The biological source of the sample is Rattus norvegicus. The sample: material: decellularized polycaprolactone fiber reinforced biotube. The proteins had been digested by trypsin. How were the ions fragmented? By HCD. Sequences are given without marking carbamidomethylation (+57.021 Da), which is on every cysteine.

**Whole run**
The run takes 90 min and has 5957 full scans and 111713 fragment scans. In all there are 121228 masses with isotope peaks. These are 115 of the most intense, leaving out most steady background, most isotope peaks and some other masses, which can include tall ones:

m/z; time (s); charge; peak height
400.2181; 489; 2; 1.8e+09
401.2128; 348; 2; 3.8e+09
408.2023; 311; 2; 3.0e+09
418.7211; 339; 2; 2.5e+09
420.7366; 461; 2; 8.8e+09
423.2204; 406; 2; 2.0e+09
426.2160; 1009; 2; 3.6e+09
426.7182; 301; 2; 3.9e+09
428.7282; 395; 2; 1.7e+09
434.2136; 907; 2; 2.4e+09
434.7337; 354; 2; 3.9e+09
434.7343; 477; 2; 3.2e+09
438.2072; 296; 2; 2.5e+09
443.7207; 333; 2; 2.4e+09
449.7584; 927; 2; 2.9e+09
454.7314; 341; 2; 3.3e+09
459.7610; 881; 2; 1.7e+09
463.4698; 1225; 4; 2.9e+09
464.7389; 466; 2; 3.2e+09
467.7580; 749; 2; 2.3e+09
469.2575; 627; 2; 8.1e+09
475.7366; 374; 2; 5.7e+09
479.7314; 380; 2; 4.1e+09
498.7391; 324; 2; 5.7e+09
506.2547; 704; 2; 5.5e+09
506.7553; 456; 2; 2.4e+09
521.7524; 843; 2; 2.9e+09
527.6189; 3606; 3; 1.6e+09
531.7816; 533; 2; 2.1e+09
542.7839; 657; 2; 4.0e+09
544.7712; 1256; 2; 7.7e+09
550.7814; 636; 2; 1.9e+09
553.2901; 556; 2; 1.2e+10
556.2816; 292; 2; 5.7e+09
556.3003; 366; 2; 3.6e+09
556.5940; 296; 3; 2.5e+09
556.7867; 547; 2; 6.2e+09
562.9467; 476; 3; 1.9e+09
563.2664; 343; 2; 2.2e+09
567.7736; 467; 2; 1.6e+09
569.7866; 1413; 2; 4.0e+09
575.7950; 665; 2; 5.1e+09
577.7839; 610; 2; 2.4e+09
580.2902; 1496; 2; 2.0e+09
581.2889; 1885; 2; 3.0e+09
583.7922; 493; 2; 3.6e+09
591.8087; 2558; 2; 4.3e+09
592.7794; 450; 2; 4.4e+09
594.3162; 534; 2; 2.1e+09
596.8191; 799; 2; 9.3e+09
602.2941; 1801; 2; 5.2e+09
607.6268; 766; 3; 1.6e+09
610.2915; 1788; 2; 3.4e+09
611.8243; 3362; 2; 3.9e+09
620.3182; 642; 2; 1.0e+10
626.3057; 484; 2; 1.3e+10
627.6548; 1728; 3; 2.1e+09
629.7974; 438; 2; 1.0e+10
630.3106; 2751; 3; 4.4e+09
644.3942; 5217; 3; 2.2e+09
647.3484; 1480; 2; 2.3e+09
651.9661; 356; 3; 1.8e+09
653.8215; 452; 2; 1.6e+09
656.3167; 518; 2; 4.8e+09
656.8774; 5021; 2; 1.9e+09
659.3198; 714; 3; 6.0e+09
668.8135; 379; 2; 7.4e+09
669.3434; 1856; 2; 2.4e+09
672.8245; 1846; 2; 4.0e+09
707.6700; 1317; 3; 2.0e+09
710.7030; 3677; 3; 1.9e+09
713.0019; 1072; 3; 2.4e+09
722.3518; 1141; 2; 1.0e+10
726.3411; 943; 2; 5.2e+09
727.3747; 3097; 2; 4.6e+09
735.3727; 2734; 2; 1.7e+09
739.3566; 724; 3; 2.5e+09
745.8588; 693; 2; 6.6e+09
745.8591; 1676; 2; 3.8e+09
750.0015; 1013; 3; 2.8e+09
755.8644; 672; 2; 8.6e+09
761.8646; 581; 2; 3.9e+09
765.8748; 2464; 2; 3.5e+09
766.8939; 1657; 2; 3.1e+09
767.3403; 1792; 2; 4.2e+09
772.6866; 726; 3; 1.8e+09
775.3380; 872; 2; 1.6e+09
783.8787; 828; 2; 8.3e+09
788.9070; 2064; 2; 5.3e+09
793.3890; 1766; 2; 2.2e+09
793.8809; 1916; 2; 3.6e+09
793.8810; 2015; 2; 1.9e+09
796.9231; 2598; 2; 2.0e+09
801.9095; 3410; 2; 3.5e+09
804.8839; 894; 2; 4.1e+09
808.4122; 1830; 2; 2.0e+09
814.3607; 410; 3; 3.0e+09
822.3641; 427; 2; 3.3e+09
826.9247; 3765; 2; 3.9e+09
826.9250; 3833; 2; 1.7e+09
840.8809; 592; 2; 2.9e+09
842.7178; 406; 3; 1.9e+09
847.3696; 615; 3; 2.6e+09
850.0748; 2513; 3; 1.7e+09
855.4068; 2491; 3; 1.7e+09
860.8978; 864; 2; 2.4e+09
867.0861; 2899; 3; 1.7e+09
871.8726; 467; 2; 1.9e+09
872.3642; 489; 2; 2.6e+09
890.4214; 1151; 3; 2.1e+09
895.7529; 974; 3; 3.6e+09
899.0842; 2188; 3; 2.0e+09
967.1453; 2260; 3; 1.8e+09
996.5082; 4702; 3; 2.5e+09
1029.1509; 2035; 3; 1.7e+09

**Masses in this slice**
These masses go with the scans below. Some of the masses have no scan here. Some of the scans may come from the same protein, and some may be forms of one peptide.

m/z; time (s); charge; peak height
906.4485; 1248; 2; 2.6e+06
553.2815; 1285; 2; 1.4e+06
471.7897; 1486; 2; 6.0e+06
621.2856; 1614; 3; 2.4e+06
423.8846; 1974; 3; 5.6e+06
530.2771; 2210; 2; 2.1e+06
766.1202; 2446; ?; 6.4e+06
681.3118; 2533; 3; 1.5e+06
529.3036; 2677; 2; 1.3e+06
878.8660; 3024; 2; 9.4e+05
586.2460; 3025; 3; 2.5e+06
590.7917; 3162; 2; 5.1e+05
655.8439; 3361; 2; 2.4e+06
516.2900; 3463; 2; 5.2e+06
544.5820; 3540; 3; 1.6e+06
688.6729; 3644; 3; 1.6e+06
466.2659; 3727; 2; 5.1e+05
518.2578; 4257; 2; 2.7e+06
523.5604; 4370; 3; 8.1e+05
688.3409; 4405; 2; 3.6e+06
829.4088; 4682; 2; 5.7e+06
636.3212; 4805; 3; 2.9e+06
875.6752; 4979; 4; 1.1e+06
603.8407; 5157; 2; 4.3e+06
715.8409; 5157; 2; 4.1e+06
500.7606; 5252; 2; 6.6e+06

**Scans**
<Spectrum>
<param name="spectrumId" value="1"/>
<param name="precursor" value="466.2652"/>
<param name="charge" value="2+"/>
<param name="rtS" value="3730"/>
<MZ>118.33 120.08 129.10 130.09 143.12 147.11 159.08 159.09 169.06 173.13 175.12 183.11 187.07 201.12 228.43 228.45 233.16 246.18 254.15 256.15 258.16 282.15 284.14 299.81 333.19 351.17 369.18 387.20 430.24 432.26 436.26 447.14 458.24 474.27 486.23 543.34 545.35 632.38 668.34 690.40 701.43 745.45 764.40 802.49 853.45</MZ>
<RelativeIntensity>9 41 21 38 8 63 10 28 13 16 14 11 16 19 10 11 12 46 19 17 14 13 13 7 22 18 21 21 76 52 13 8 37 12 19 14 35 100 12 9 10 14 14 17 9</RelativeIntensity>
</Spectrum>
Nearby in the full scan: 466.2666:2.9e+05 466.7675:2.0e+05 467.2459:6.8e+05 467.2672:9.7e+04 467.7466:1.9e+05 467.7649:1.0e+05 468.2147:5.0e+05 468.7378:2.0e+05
Peak labels:
mz,ion
632.38,y5
147.11,y1
432.26,y3
246.18,y2
130.09,y1-17
545.35,y4
159.09,W immonium
369.18,b4-18
387.20,int. SLW
129.10,y1-18
201.12,int. LS
802.49,y7
187.07,b2
173.13,int. LS-28
169.06,b2-18
282.15,b3-18
668.34,b6-18
183.11,int. LS-18
159.08,a2
Rank 1: EGLSLWVK
How sure: 0.99

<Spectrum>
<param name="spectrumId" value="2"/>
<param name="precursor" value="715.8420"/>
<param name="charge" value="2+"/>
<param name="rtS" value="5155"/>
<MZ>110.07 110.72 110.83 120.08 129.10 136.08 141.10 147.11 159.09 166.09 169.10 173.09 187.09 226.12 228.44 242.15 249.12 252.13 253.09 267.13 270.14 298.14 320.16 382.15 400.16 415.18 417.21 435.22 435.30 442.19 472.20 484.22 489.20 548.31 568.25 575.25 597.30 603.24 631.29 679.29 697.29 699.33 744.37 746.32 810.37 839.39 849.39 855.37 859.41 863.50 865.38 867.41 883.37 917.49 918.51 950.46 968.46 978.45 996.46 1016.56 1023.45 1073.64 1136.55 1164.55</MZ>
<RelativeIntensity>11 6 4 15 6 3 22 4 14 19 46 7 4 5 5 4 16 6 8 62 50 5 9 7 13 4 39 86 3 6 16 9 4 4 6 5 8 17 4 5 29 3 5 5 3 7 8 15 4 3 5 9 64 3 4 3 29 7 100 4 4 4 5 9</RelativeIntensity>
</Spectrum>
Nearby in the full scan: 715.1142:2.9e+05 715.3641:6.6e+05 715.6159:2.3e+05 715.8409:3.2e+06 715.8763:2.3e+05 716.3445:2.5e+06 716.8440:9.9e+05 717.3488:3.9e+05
Peak labels:
mz,ion
996.46,b8
435.22,y4
883.37,b7
267.13,y2
270.14,int. PAT
169.10,int. PA
417.21,y4-18
968.46,a8
697.29,b6
141.10,int. PA-28
166.09,y1
249.12,y2-18
855.37,a7
120.08,F immonium
159.09,W immonium
400.16,b3
110.07,H immonium
484.22,int. PAEW
320.16,y3-18
1164.55,b10
597.30,int. PAEWI
253.09,b2
382.15,b3-18
173.09,int. AT
978.45,b8-18
252.13,int. PAT-18
442.19,b7^2+
568.25,b5
298.14,int. PAE
679.29,b6-18
1136.55,a10
548.31,y5
Rank 1: HDFPAEWIPATF
How sure: 0.99

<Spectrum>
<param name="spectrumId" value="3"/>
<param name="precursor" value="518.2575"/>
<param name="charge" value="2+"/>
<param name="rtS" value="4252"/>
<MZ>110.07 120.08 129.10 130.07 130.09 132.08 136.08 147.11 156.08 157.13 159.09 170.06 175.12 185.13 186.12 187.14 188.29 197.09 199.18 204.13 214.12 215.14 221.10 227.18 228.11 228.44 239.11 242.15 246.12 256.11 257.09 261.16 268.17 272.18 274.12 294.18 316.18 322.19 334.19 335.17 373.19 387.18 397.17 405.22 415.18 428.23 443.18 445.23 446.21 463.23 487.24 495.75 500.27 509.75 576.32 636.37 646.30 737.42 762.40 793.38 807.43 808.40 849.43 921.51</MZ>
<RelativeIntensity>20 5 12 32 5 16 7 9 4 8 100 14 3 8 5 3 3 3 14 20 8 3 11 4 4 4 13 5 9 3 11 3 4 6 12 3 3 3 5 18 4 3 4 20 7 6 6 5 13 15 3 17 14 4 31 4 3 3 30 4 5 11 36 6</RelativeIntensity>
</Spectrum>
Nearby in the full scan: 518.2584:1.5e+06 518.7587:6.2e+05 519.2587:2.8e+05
Peak labels:
mz,ion
159.09,W immonium
849.43,y7
576.32,y5
762.40,y6
204.13,y2
335.17,y3
463.23,y4
446.21,y4-17
274.12,b2
129.10,y1-18
147.11,y1
246.12,a2
428.23,int. WLQ
130.09,y1-17
186.12,y2-18
242.15,int. LQ
445.23,y4-18
509.75,precursor-17^2+
373.19,y6-17^2+
256.11,b2-18
Rank 1: WSWLQMGK
How sure: 0.99

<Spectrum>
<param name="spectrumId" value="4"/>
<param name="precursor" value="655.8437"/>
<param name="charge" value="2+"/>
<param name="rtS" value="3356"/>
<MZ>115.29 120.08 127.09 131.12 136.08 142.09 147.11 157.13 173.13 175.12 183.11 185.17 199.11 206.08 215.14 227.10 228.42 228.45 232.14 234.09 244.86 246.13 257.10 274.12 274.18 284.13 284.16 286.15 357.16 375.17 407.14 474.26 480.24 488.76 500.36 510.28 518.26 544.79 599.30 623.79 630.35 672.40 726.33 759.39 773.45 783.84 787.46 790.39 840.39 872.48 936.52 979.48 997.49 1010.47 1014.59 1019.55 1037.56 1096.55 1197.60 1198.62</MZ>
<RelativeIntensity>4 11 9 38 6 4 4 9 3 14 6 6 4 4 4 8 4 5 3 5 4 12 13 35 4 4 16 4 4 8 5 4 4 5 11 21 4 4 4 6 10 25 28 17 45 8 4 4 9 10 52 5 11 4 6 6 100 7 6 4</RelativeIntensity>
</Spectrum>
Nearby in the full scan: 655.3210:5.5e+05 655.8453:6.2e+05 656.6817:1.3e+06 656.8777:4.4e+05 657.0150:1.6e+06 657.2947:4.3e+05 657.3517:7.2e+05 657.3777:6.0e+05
Peak labels:
mz,ion
1037.56,y9
936.52,y8
773.45,y7
274.12,b2
672.40,y6
510.28,y9-18^2+
175.12,y1
246.13,a2
500.36,y4
375.17,b3
136.08,Y immonium
1019.55,y9-18
1197.60,y10
357.16,b3-18
274.18,y2
599.30,y10^2+
Rank 1: LCTYTGDLLVR
How sure: 0.99

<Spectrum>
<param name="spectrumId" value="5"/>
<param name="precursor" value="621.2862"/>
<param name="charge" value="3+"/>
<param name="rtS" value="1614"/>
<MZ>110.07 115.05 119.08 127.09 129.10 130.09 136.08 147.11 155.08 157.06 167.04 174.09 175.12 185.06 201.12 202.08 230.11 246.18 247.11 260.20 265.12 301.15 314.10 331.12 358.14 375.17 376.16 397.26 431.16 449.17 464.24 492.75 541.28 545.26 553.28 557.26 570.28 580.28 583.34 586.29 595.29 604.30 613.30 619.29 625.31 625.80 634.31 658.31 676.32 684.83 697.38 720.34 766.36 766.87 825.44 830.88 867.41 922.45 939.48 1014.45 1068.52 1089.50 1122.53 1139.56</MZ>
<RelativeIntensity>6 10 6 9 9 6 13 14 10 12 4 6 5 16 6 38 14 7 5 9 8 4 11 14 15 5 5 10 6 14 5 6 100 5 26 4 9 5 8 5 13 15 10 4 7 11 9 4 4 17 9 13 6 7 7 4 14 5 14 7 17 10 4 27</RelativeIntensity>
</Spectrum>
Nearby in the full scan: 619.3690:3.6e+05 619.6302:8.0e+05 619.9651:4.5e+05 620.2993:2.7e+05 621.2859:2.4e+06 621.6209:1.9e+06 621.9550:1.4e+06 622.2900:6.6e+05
Peak labels:
mz,ion
202.08,b2
1139.56,y9
1068.52,y8
684.83,y11^2+
185.06,b2-17
147.11,y1
939.48,y7
230.11,int. TQ
331.12,b3
136.08,Y immonium
314.10,b3-17
625.80,y10-17^2+
397.26,y3
570.28,y9^2+
697.38,y5
260.20,y2
129.10,y1-18
634.31,y10^2+
583.34,y4
265.12,int. YT
625.31,y10-18^2+
825.44,y6
766.87,y12^2+ isotope
110.07,H immonium
766.36,y12^2+
174.09,a2
130.09,y1-17
922.45,y7-17
247.11,int. YT-18
676.32,y11-17^2+
830.88,y13^2+
1122.53,y9-17
301.15,int. TQA
Rank 1: SNEYTQAENQNWHLK
How sure: 0.99

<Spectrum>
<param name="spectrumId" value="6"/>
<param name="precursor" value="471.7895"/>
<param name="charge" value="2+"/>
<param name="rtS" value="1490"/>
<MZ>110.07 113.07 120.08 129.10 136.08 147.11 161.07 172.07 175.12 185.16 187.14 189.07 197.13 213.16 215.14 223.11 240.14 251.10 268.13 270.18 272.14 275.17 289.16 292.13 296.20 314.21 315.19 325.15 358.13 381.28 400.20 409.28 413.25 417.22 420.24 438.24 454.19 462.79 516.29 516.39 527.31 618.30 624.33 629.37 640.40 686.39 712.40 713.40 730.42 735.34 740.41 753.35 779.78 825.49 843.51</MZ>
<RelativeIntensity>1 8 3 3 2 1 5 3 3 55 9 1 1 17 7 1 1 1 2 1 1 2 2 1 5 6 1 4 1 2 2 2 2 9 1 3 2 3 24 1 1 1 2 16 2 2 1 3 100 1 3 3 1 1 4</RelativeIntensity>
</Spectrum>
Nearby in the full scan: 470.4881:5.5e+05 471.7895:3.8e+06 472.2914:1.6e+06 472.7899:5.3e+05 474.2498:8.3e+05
Peak labels:
mz,ion
730.42,y6
185.16,a2
516.29,y4
213.16,b2
629.37,y5
187.14,int. IT-28
417.22,y3
215.14,int. IT
314.21,b3
296.20,b3-18
843.51,y7
175.12,y1
713.40,y6-17
462.79,precursor-18^2+
409.28,b4-18
413.25,y7-18^2+
289.16,y2
400.20,y3-17
197.13,int. IT-18
315.19,y5^2+
272.14,y2-17
825.49,y7-18
Rank 1: VITLVQNR
How sure: 0.99

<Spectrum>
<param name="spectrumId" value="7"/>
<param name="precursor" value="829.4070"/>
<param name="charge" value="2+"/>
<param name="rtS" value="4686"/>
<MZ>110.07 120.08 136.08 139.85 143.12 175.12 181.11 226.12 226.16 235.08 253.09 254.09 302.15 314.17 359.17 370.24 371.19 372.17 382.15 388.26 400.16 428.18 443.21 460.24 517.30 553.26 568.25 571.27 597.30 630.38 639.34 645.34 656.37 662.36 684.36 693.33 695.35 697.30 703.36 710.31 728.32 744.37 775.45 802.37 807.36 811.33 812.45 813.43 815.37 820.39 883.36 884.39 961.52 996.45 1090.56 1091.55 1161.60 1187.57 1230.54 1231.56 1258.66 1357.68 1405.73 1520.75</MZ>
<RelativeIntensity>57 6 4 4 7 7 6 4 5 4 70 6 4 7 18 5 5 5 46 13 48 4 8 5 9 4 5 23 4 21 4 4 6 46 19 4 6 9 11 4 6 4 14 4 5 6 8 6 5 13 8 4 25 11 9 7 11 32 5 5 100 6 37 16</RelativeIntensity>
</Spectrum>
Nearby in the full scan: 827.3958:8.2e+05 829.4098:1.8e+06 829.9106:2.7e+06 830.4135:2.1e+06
Compared with scan 2, the neutral mass is about 227.13 Da heavier. Shared peaks include that scan's b2, b3, b5, b6, b7 and b8. Shifted by that mass: scan 2's y4 to 662.36 (y6 here), y5 to 775.45 (y7 here).
Peak labels:
mz,ion
1258.66,y11
253.09,b2
110.07,H immonium
400.16,b3
662.36,y6
382.15,b3-18
1405.73,y12
961.52,y8
1520.75,y13
775.45,y7
1161.60,y10
703.36,y12^2+
996.45,b8
1090.56,y9
697.30,b6
883.36,b7
175.12,y1
120.08,F immonium
372.17,a3
568.25,b5
645.34,y6-17
597.30,int. PAEWI
235.08,b2-18
Rank 1: HDFPAEWIPATFAR
How sure: 0.99

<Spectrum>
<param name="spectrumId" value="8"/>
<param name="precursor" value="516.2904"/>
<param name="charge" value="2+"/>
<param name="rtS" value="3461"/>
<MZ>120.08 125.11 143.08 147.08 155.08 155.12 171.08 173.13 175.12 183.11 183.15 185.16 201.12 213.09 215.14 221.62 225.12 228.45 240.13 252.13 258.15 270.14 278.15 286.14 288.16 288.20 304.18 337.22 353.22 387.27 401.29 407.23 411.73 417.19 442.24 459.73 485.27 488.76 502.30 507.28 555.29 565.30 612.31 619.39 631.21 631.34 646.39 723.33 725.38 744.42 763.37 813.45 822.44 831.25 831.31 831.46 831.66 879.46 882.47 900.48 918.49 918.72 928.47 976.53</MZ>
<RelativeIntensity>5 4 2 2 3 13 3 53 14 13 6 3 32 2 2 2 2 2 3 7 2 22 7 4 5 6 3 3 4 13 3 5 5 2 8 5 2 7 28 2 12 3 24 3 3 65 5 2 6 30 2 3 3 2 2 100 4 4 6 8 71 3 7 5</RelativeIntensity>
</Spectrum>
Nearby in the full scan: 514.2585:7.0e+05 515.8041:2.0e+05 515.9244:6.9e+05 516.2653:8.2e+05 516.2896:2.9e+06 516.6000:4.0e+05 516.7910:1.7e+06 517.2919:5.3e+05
Peak labels:
mz,ion
831.46,y7
918.49,y8
631.34,y5
173.13,a2
201.12,b2
744.42,y6
502.30,y4
270.14,b3-18
175.12,y1
183.11,b2-18
387.27,y3
900.48,y8-18
288.20,y2
288.16,b3
407.23,y7-18^2+
813.45,y7-18
485.27,y4-17
Rank 1: LSSLEDVLR
How sure: 0.99

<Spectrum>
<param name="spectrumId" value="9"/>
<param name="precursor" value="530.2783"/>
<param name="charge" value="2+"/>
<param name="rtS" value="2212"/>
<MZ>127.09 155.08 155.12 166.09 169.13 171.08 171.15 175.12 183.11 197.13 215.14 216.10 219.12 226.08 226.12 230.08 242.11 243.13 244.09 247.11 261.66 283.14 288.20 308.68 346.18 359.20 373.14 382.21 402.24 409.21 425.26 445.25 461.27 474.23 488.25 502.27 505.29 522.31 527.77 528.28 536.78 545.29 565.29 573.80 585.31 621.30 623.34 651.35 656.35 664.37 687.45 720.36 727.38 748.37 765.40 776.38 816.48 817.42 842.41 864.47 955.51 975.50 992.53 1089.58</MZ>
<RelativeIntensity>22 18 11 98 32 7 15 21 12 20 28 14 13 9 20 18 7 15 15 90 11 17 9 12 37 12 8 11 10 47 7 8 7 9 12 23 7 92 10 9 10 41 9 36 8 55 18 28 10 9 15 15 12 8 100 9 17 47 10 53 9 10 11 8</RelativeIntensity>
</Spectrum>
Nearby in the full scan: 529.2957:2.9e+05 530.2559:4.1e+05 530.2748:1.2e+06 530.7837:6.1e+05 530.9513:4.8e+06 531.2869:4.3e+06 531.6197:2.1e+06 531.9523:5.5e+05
Peak labels:
mz,ion
621.30,y5
409.21,y7^2+
817.42,y7
215.14,a2
175.12,y1
243.13,b2
720.36,y6
359.20,y3
474.23,y4
Rank 1: LEPVFDSPR
How sure: 0.99

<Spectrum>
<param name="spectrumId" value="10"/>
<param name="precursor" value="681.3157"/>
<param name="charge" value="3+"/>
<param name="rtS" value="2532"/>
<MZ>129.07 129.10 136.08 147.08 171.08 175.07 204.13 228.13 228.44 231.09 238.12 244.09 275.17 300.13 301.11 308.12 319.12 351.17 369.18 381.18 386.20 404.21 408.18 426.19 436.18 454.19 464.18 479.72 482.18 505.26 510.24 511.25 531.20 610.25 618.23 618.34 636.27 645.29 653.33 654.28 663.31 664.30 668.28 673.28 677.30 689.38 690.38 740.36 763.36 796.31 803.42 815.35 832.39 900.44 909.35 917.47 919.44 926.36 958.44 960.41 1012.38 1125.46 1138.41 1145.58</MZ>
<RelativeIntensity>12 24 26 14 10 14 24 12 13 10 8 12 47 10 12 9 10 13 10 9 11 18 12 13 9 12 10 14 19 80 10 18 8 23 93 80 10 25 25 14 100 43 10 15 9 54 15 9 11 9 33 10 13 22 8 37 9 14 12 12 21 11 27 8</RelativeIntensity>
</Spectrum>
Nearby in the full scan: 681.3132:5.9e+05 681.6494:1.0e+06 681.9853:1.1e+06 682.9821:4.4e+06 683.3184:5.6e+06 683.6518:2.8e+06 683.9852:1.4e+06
Peak labels:
mz,ion
618.34,y6
505.26,y5
689.38,y7
275.17,y3
917.47,y9
803.42,y8
136.08,Y immonium
129.10,y1-18
204.13,y2
610.25,b6
900.44,y9-17
1012.38,b10
482.18,b5
404.21,y4
175.07,b2
147.08,a2
244.09,b3-18
228.13,int. LN
301.11,b4-18
129.07,int. AG
454.19,a5
386.20,y4-18
1125.46,b11
319.12,b4
464.18,b5-18
436.18,int. SGYQ
308.12,int. SGY
796.31,b8
1145.58,y11
Rank 1: SSSGYQGETDLNNAITEAGK
How sure: 0.99

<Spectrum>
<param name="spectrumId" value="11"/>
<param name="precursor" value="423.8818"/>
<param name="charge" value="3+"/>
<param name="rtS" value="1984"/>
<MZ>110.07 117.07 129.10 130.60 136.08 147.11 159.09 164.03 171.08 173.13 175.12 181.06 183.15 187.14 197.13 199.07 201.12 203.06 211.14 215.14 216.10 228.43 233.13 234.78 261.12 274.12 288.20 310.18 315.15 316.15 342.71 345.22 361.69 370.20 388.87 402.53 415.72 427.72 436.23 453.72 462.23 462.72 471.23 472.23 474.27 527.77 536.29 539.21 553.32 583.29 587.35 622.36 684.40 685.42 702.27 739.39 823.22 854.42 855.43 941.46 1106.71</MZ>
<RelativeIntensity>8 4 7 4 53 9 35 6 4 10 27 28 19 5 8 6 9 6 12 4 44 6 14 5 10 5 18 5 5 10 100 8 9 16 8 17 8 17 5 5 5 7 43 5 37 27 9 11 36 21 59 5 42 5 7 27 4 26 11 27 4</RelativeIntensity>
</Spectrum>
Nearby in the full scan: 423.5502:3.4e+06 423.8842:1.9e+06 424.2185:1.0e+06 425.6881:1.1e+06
Peak labels:
mz,ion
216.10,b2
471.23,y7^2+
553.32,y4
159.09,W immonium
175.12,y1
739.39,y5
941.46,y7
527.77,y8^2+
854.42,y6
583.29,y9-17^2+
288.20,y2
427.72,y6^2+
370.20,y5^2+
173.13,int. LS-28
201.12,int. LS
536.29,y4-17
361.69,y5-17^2+
110.07,H immonium
199.07,b2-17
203.06,int. SD
462.23,y7-18^2+
315.15,int. WQ
Rank 1: SQLSDWQHLR
How sure: 0.99

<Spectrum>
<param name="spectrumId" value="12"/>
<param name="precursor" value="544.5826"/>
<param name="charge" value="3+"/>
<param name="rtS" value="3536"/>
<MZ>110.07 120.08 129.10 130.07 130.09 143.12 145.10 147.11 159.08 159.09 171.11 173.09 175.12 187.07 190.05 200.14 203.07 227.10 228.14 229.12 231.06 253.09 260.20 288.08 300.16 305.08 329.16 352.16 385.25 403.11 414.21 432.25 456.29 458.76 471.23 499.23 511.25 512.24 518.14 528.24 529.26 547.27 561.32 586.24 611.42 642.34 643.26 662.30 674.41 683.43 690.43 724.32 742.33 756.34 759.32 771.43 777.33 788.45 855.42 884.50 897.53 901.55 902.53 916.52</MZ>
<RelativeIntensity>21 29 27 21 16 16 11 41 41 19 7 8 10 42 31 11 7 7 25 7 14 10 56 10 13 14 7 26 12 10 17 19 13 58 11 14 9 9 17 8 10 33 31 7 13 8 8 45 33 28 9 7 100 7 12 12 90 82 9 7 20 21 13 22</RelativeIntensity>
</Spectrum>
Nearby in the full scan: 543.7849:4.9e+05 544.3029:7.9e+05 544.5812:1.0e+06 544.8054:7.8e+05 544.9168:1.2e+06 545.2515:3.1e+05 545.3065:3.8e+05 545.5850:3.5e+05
Peak labels:
mz,ion
742.33,b6
777.33,y7
260.20,y2
662.30,y6
147.11,y1
547.27,y5
120.08,F immonium
129.10,y1-18
352.16,b3
110.07,H immonium
432.25,y4
159.09,W immonium
130.09,y1-17
499.23,b4
759.32,y7-18
471.23,a4
288.08,int. DDG
403.11,int. DDDG
529.26,y5-18
855.42,b7
724.32,b6-18
586.24,int. DHFW
Rank 1: VDHFWGLDDDGDLK
How sure: 0.99

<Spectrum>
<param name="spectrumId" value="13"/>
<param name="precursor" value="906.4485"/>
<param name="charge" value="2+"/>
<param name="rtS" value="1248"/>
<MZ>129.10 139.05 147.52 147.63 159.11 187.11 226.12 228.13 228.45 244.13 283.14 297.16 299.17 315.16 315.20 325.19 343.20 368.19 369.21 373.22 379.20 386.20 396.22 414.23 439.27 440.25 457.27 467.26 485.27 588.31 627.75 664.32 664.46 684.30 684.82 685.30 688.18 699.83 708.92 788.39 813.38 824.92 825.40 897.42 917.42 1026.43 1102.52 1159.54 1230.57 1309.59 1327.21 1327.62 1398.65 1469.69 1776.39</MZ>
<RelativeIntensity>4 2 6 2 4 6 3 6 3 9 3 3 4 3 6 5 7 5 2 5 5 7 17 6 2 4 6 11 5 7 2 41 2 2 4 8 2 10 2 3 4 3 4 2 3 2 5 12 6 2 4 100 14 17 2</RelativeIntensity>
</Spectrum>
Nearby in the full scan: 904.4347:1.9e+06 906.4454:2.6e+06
Peak labels:
mz,ion
1327.62,y14
664.32,y14^2+
396.22,b5-18
1469.69,y16
1398.65,y15
1159.54,y12
467.26,b6-18
699.83,y15^2+
244.13,b3
588.31,y6
343.20,b4
414.23,b5
187.11,b2
228.13,int. GVA
1230.57,y13
457.27,a6
315.20,a4
373.22,y3
485.27,b6
1102.52,y11
325.19,b4-18
159.11,a2
299.17,int. GVAA
917.42,y9
297.16,int. APAG
226.12,b3-18
283.14,int. PAGG
788.39,y8
Rank 1: SVGVAAPAGGQEAEGSAPTR
How sure: 0.99

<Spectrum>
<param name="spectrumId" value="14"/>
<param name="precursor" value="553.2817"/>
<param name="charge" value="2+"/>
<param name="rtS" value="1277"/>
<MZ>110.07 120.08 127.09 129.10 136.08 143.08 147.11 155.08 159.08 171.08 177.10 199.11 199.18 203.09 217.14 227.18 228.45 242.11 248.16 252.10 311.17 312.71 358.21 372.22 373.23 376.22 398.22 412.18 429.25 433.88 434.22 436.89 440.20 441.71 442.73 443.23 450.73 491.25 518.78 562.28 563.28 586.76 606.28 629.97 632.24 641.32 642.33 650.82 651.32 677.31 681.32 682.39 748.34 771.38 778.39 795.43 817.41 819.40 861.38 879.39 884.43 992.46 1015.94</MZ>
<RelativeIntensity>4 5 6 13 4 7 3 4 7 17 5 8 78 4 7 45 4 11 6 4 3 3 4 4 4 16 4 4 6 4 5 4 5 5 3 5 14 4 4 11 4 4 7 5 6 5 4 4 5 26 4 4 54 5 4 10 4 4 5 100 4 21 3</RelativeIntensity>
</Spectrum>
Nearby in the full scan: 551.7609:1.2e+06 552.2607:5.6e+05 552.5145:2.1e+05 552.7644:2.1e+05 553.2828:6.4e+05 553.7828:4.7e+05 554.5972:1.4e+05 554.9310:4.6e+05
Peak labels:
mz,ion
879.39,y9
199.18,a2
748.34,y8
227.18,b2
677.31,y7
992.46,y10
376.22,y4
129.10,y1-18
562.28,y6
248.16,y2
429.25,b4
440.20,y9^2+
861.38,y9-18
203.09,int. MA
491.25,y5
358.21,b3
147.11,y1
Rank 1: ILMADADGATK
How sure: 0.99

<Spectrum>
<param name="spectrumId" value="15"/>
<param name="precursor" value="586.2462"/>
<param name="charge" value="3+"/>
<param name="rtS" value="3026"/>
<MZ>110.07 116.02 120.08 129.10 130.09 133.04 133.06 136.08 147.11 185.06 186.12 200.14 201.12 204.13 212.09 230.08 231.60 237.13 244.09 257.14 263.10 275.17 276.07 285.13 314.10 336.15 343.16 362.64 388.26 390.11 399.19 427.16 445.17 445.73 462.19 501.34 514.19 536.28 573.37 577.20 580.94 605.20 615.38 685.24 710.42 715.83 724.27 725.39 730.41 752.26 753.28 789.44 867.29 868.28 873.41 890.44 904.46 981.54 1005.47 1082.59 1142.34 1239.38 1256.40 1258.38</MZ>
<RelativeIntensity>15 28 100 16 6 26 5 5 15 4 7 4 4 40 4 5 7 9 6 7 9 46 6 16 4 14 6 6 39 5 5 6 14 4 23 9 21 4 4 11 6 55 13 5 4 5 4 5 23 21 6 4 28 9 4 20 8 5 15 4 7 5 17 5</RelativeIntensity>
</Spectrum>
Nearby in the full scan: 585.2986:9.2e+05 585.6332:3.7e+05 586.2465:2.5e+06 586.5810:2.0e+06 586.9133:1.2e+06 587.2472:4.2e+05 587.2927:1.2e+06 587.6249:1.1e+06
Peak labels:
mz,ion
120.08,F immonium
605.20,b4
275.17,y3
204.13,y2
388.26,y4
867.29,b6
133.04,C(cam) immonium
730.41,y7
752.26,b5
890.44,y8
1256.40,b9
129.10,y1-18
285.13,b2
110.07,H immonium
1005.47,y9
147.11,y1
445.17,b3
615.38,y6
501.34,y5
263.10,int. FD
186.12,y2-18
1142.34,b8
257.14,a2
276.07,int. DC
343.16,int. DNI
427.16,b3-18
130.09,y1-17
390.11,int. CDN
230.08,int. DN
685.24,b10^2+
724.27,a5
445.73,y8^2+
873.41,y8-17
Rank 1: HFCCFDCDNILAGK
How sure: 0.99

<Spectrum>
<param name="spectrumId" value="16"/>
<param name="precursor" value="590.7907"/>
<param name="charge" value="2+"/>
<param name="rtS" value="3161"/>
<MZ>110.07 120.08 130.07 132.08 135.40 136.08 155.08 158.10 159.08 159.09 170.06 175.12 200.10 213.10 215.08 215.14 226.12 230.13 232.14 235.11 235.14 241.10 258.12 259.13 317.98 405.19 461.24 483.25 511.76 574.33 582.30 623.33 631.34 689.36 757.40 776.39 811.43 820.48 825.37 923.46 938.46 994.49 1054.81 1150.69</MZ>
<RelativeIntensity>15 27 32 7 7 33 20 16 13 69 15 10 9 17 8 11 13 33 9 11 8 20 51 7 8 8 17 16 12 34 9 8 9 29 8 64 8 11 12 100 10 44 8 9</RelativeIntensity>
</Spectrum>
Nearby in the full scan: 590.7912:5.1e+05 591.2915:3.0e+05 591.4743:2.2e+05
Peak labels:
mz,ion
923.46,y8
159.09,W immonium
776.39,y7
258.12,b2
994.49,y9
574.33,y5
230.13,a2
689.36,y6
120.08,F immonium
461.24,y4
159.08,int. TG
175.12,y1
232.14,y2
405.19,b3
Rank 1: WAFSDIQTGR
How sure: 0.99

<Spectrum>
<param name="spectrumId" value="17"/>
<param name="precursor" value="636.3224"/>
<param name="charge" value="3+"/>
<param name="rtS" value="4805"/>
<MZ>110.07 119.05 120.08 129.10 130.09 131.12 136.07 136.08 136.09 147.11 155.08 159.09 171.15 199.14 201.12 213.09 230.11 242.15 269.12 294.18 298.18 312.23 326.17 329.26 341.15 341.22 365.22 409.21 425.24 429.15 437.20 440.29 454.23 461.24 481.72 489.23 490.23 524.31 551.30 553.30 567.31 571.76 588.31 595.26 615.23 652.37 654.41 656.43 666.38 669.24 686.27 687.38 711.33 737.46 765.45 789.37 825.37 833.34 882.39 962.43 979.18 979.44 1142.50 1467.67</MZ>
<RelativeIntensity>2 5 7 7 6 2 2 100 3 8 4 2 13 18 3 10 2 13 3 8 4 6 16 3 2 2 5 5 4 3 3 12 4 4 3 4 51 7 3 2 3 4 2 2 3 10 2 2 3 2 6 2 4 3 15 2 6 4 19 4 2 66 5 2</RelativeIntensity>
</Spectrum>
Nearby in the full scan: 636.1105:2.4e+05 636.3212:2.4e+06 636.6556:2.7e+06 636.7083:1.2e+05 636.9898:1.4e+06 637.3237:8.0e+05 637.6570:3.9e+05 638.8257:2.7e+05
Peak labels:
mz,ion
136.08,Y immonium
979.44,y8
490.23,y8^2+
882.39,y7
199.14,b2
326.17,int. PDI
765.45,b7
242.15,int. IQ
171.15,a2
440.29,b4
213.09,int. PD
652.37,b6
147.11,y1
294.18,y2
129.10,y1-18
120.08,F immonium
312.23,b3
686.27,int. PGNCWA
825.37,y6
130.09,y1-17
1142.50,y9
365.22,y3
489.23,int. PDIY
155.08,int. PG
711.33,y5
962.43,y8-17
454.23,int. IQPD
571.76,y9^2+
269.12,int. PGN
481.72,y8-17^2+
429.15,int. PGNC
551.30,y4
737.46,a7
615.23,int. PGNCW
341.22,int. VIQ
789.37,y13-18^2+
159.09,W immonium
1467.67,y12
341.15,int. QPD
Rank 1: VVIQPDIYPGNCWAFK
How sure: 0.99

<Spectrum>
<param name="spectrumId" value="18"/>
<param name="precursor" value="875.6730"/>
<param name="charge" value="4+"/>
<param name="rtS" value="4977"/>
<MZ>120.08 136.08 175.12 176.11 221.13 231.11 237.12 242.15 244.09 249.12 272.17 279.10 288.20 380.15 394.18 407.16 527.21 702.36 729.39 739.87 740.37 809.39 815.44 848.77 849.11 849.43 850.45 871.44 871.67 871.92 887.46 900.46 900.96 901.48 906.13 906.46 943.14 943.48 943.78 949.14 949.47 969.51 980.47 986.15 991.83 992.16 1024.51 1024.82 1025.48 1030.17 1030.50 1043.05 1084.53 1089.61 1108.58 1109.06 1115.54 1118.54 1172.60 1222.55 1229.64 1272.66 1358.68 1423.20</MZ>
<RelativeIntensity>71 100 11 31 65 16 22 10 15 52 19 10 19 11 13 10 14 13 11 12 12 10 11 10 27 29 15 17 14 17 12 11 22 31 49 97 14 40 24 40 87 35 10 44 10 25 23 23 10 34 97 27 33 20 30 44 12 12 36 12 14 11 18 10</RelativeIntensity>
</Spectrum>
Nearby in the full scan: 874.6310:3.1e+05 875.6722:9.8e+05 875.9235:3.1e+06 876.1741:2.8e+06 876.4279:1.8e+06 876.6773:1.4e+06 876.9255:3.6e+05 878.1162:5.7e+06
Peak labels:
mz,ion
136.08,Y immonium
906.46,y23^3+ isotope
1030.50,y26^3+ isotope
949.47,y24^3+ isotope
120.08,F immonium
221.13,a2
249.12,b2
906.13,y23^3+
949.14,y24^3+
1172.60,y19^2+
969.51,y16^2+
1030.17,y26^3+
1084.53,y27^3+
1108.58,y18^2+
849.11,y21^3+ isotope
1043.05,y17^2+
992.16,y25^3+ isotope
1089.61,y9
288.20,y2
1358.68,y23^2+
231.11,b2-18
850.45,y14^2+
244.09,int. DQ
527.21,b4
394.18,b3-18
729.39,y12^2+
175.12,y1
1272.66,y21^2+
380.15,int. TYD
407.16,int. YDQ
279.10,int. YD
848.77,y21^3+
991.83,y25^3+
1423.20,y24^2+
242.15,int. LQ
Rank 1: FTYDQEGDSLQMFHTLERPDQGFQIVELR
How sure: 0.99

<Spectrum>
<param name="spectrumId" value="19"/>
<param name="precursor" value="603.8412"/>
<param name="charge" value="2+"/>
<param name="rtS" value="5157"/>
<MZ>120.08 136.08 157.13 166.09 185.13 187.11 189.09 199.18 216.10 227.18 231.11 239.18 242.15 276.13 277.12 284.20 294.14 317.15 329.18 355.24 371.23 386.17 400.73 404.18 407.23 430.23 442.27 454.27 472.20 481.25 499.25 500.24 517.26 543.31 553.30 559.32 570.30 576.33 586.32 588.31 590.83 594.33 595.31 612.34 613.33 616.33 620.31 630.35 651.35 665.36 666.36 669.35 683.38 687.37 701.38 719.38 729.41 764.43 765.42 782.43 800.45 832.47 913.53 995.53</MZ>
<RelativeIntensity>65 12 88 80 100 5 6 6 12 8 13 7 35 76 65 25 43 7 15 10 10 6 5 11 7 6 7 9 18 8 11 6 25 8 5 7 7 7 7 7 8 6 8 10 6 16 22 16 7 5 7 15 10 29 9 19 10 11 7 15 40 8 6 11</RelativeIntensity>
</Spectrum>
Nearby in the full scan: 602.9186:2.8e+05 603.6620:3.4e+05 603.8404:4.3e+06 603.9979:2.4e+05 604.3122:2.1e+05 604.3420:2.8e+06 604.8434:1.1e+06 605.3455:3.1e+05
Peak labels:
mz,ion
185.13,b2
157.13,a2
166.09,y1
276.13,y2-18
120.08,F immonium
277.12,y2-17
294.14,y2
800.45,b8
242.15,int. QL
687.37,b7
284.20,b3
782.43,b8-18
329.18,int. SQL
669.35,b7-18
216.10,int. SQ
404.18,int. STSQ
371.23,b4
454.27,b5-18
227.18,int. LL
407.23,y3
442.27,int. SQLL
317.15,int. TSQ
430.23,int. TSQL
189.09,int. ST
199.18,int. LL-28
913.53,b9
187.11,int. VS
Rank 1: ALVSTSQLLQF
How sure: 0.99

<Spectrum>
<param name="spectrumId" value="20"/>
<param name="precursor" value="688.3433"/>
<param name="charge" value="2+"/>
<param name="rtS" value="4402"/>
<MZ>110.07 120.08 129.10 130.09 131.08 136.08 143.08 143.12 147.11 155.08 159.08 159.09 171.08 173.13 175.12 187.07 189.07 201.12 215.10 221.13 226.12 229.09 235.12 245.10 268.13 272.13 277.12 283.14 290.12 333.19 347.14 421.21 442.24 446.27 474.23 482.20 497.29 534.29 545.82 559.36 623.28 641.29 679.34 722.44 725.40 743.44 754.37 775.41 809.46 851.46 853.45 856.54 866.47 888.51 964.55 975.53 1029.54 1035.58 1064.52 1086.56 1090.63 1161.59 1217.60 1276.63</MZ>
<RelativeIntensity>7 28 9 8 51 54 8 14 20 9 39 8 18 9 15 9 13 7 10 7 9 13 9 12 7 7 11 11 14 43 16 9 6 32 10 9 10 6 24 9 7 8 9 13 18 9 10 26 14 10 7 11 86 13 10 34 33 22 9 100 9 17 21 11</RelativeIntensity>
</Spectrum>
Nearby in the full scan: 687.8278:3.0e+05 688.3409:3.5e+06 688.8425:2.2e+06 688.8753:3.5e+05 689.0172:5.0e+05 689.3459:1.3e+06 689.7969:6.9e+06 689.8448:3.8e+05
Peak labels:
mz,ion
1086.56,y9-18
975.53,y8
775.41,y6
1161.59,y10
175.12,y1
888.51,y7
1276.63,y11
215.10,b2
679.34,precursor-18^2+
272.13,b3
Rank 1: VDGESLCDLLVR
How sure: 0.90

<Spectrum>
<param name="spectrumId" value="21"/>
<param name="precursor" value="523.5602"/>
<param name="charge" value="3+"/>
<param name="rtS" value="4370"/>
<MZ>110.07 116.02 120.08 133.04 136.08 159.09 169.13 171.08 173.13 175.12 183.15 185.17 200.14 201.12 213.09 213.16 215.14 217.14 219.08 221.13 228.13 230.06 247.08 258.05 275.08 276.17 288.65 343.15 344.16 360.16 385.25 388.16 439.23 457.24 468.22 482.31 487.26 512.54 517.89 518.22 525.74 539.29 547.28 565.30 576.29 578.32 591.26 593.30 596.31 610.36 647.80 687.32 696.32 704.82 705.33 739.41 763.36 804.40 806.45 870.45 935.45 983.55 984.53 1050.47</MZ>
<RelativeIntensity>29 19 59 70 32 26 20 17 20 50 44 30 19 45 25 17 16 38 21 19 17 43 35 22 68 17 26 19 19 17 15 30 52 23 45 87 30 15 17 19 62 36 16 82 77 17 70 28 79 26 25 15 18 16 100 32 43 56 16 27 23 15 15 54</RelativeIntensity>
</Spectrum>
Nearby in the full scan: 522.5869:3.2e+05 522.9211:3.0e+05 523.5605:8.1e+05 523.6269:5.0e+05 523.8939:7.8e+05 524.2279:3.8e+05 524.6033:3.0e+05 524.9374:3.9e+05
Peak labels:
mz,ion
705.33,y5
576.29,y4
591.26,y9^2+
133.04,a1
275.08,b2
525.74,y8^2+
804.40,y6
1050.47,y8
439.23,y3
175.12,y1
468.22,y7^2+
247.08,int. MD
136.08,Y immonium
388.16,b3
110.07,H immonium
288.65,y4^2+
647.80,y10^2+
935.45,y7
258.05,b2-17
219.08,int. MD-28
200.14,int. NL-28
518.22,precursor-17^3+ isotope
344.16,y5-18^2+
276.17,y2
228.13,int. NL
360.16,int. LMD
517.89,precursor-17^3+
704.82,y11^2+
687.32,y5-18
Rank 1: CNLMDMVEHYTR
How sure: 0.99

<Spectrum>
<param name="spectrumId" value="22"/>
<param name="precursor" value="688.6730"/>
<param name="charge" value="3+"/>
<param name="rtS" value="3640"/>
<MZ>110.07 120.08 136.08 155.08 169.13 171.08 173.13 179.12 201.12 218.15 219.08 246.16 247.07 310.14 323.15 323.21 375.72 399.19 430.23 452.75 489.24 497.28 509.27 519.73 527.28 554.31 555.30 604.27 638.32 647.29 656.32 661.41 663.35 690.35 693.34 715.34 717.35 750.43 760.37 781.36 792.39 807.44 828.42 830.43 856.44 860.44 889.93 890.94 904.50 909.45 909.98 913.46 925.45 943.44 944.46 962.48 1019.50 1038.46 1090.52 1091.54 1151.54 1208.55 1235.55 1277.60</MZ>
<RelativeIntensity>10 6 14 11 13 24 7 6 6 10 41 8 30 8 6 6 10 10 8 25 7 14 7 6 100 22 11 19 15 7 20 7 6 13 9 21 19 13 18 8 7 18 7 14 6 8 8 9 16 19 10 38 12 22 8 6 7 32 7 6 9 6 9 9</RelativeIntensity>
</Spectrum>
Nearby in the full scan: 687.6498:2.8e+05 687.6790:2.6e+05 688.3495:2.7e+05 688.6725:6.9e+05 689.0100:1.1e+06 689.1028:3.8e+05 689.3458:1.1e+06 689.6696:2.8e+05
Peak labels:
mz,ion
527.28,y5
219.08,a2
913.46,y9
1038.46,b9
247.07,b2
656.32,y6
760.37,b14-18^2+
638.32,y6-18
690.35,y13-17^2+
110.07,H immonium
218.15,y2
1151.54,b10
1277.60,b12-18
430.23,y4
781.36,b7
310.14,int. PPD
509.27,y5-18
856.44,y8
323.15,int. GQH
1208.55,b11
201.12,y2-17
519.73,b9^2+
Rank 1: DMVGQHLQEIGSIEPPDAK
How sure: 0.99

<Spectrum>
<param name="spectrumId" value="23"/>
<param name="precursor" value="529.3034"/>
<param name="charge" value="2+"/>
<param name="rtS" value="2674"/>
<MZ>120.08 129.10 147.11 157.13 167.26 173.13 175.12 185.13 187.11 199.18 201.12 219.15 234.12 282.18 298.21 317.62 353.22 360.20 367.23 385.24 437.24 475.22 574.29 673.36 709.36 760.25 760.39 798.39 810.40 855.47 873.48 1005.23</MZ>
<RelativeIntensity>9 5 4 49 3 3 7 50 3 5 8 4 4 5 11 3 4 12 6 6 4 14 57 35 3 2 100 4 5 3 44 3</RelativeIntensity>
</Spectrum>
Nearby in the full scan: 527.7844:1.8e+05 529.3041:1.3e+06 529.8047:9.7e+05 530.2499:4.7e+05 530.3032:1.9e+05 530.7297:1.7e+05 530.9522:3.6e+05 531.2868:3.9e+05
Peak labels:
mz,ion
760.39,y7
574.29,y5
185.13,b2
157.13,a2
873.48,y8
673.36,y6
475.22,y4
360.20,y3
298.21,b3
201.12,int. LS
175.12,y1
367.23,b4-18
385.24,b4
437.24,y8^2+
855.47,y8-18
173.13,int. LS-28
187.11,int. SV
Rank 1: ALLSVVDNAR
How sure: 0.99

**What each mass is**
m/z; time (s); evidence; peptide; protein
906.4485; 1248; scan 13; SVGVAAPAGGQEAEGSAPTR; Matk
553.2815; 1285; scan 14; ILMADADGATK; Alg5
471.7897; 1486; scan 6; VITLVQNR; Alg5
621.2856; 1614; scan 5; SNEYTQAENQNWHLK; Tes
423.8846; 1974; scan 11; SQLSDWQHLR; Sun1
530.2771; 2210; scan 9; LEPVFDSPR; Sun1
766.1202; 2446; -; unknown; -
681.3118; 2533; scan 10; SSSGYQGETDLNNAITEAGK; Snx9
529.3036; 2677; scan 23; ALLSVVDNAR; Pld3
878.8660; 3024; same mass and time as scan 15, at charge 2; HFCCFDCDNILAGK; Tes
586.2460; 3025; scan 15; HFCCFDCDNILAGK; Tes
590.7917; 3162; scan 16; WAFSDIQTGR; Prpf19
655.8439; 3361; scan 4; LCTYTGDLLVR; Sun1
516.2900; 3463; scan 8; LSSLEDVLR; Sun1
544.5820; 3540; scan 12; VDHFWGLDDDGDLK; Sun1
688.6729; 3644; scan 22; DMVGQHLQEIGSIEPPDAK; Sun1
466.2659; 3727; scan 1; EGLSLWVK; Sun1
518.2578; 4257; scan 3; WSWLQMGK; Alg5
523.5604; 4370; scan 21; CNLMDMVEHYTR; Matk
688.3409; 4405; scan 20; VDGESLCDLLVR; a variant or close relative of Sun1
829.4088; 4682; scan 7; HDFPAEWIPATFAR; Mfsd5
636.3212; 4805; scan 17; VVIQPDIYPGNCWAFK; Sun1
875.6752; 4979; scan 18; FTYDQEGDSLQMFHTLERPDQGFQIVELR; Sun1
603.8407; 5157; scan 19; ALVSTSQLLQF; Matk
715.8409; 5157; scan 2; HDFPAEWIPATF; Mfsd5
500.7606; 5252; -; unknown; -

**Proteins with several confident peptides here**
- Scans 1, 4, 8, 9, 11, 12, 17, 18, 20 and 22: 10 peptides of Sad1 and UNC84 domain containing 1 (Sun1, A0A8I6A5F2) or of its close relatives.
- Scans 2 and 7: 2 peptides of Molybdate-anion transporter (Mfsd5, B1WC12). These scans cover residues 160-173 of its 450 residues.
- Scans 3, 6 and 14: 3 peptides of Dolichyl-phosphate beta-glucosyltransferase (Alg5, A6JVD5). These scans cover residues 134-141, 159-169 and 294-301 of its 324 residues.
- Scans 5 and 15: 2 peptides of Testin (Tes, Q2LAP6). These scans cover residues 308-336 of its 419 residues.
- Scans 13, 19 and 21: 3 peptides of Megakaryocyte-associated tyrosine-protein kinase (Matk, P41243). These scans cover residues 146-157, 281-291 and 444-463 of its 467 residues.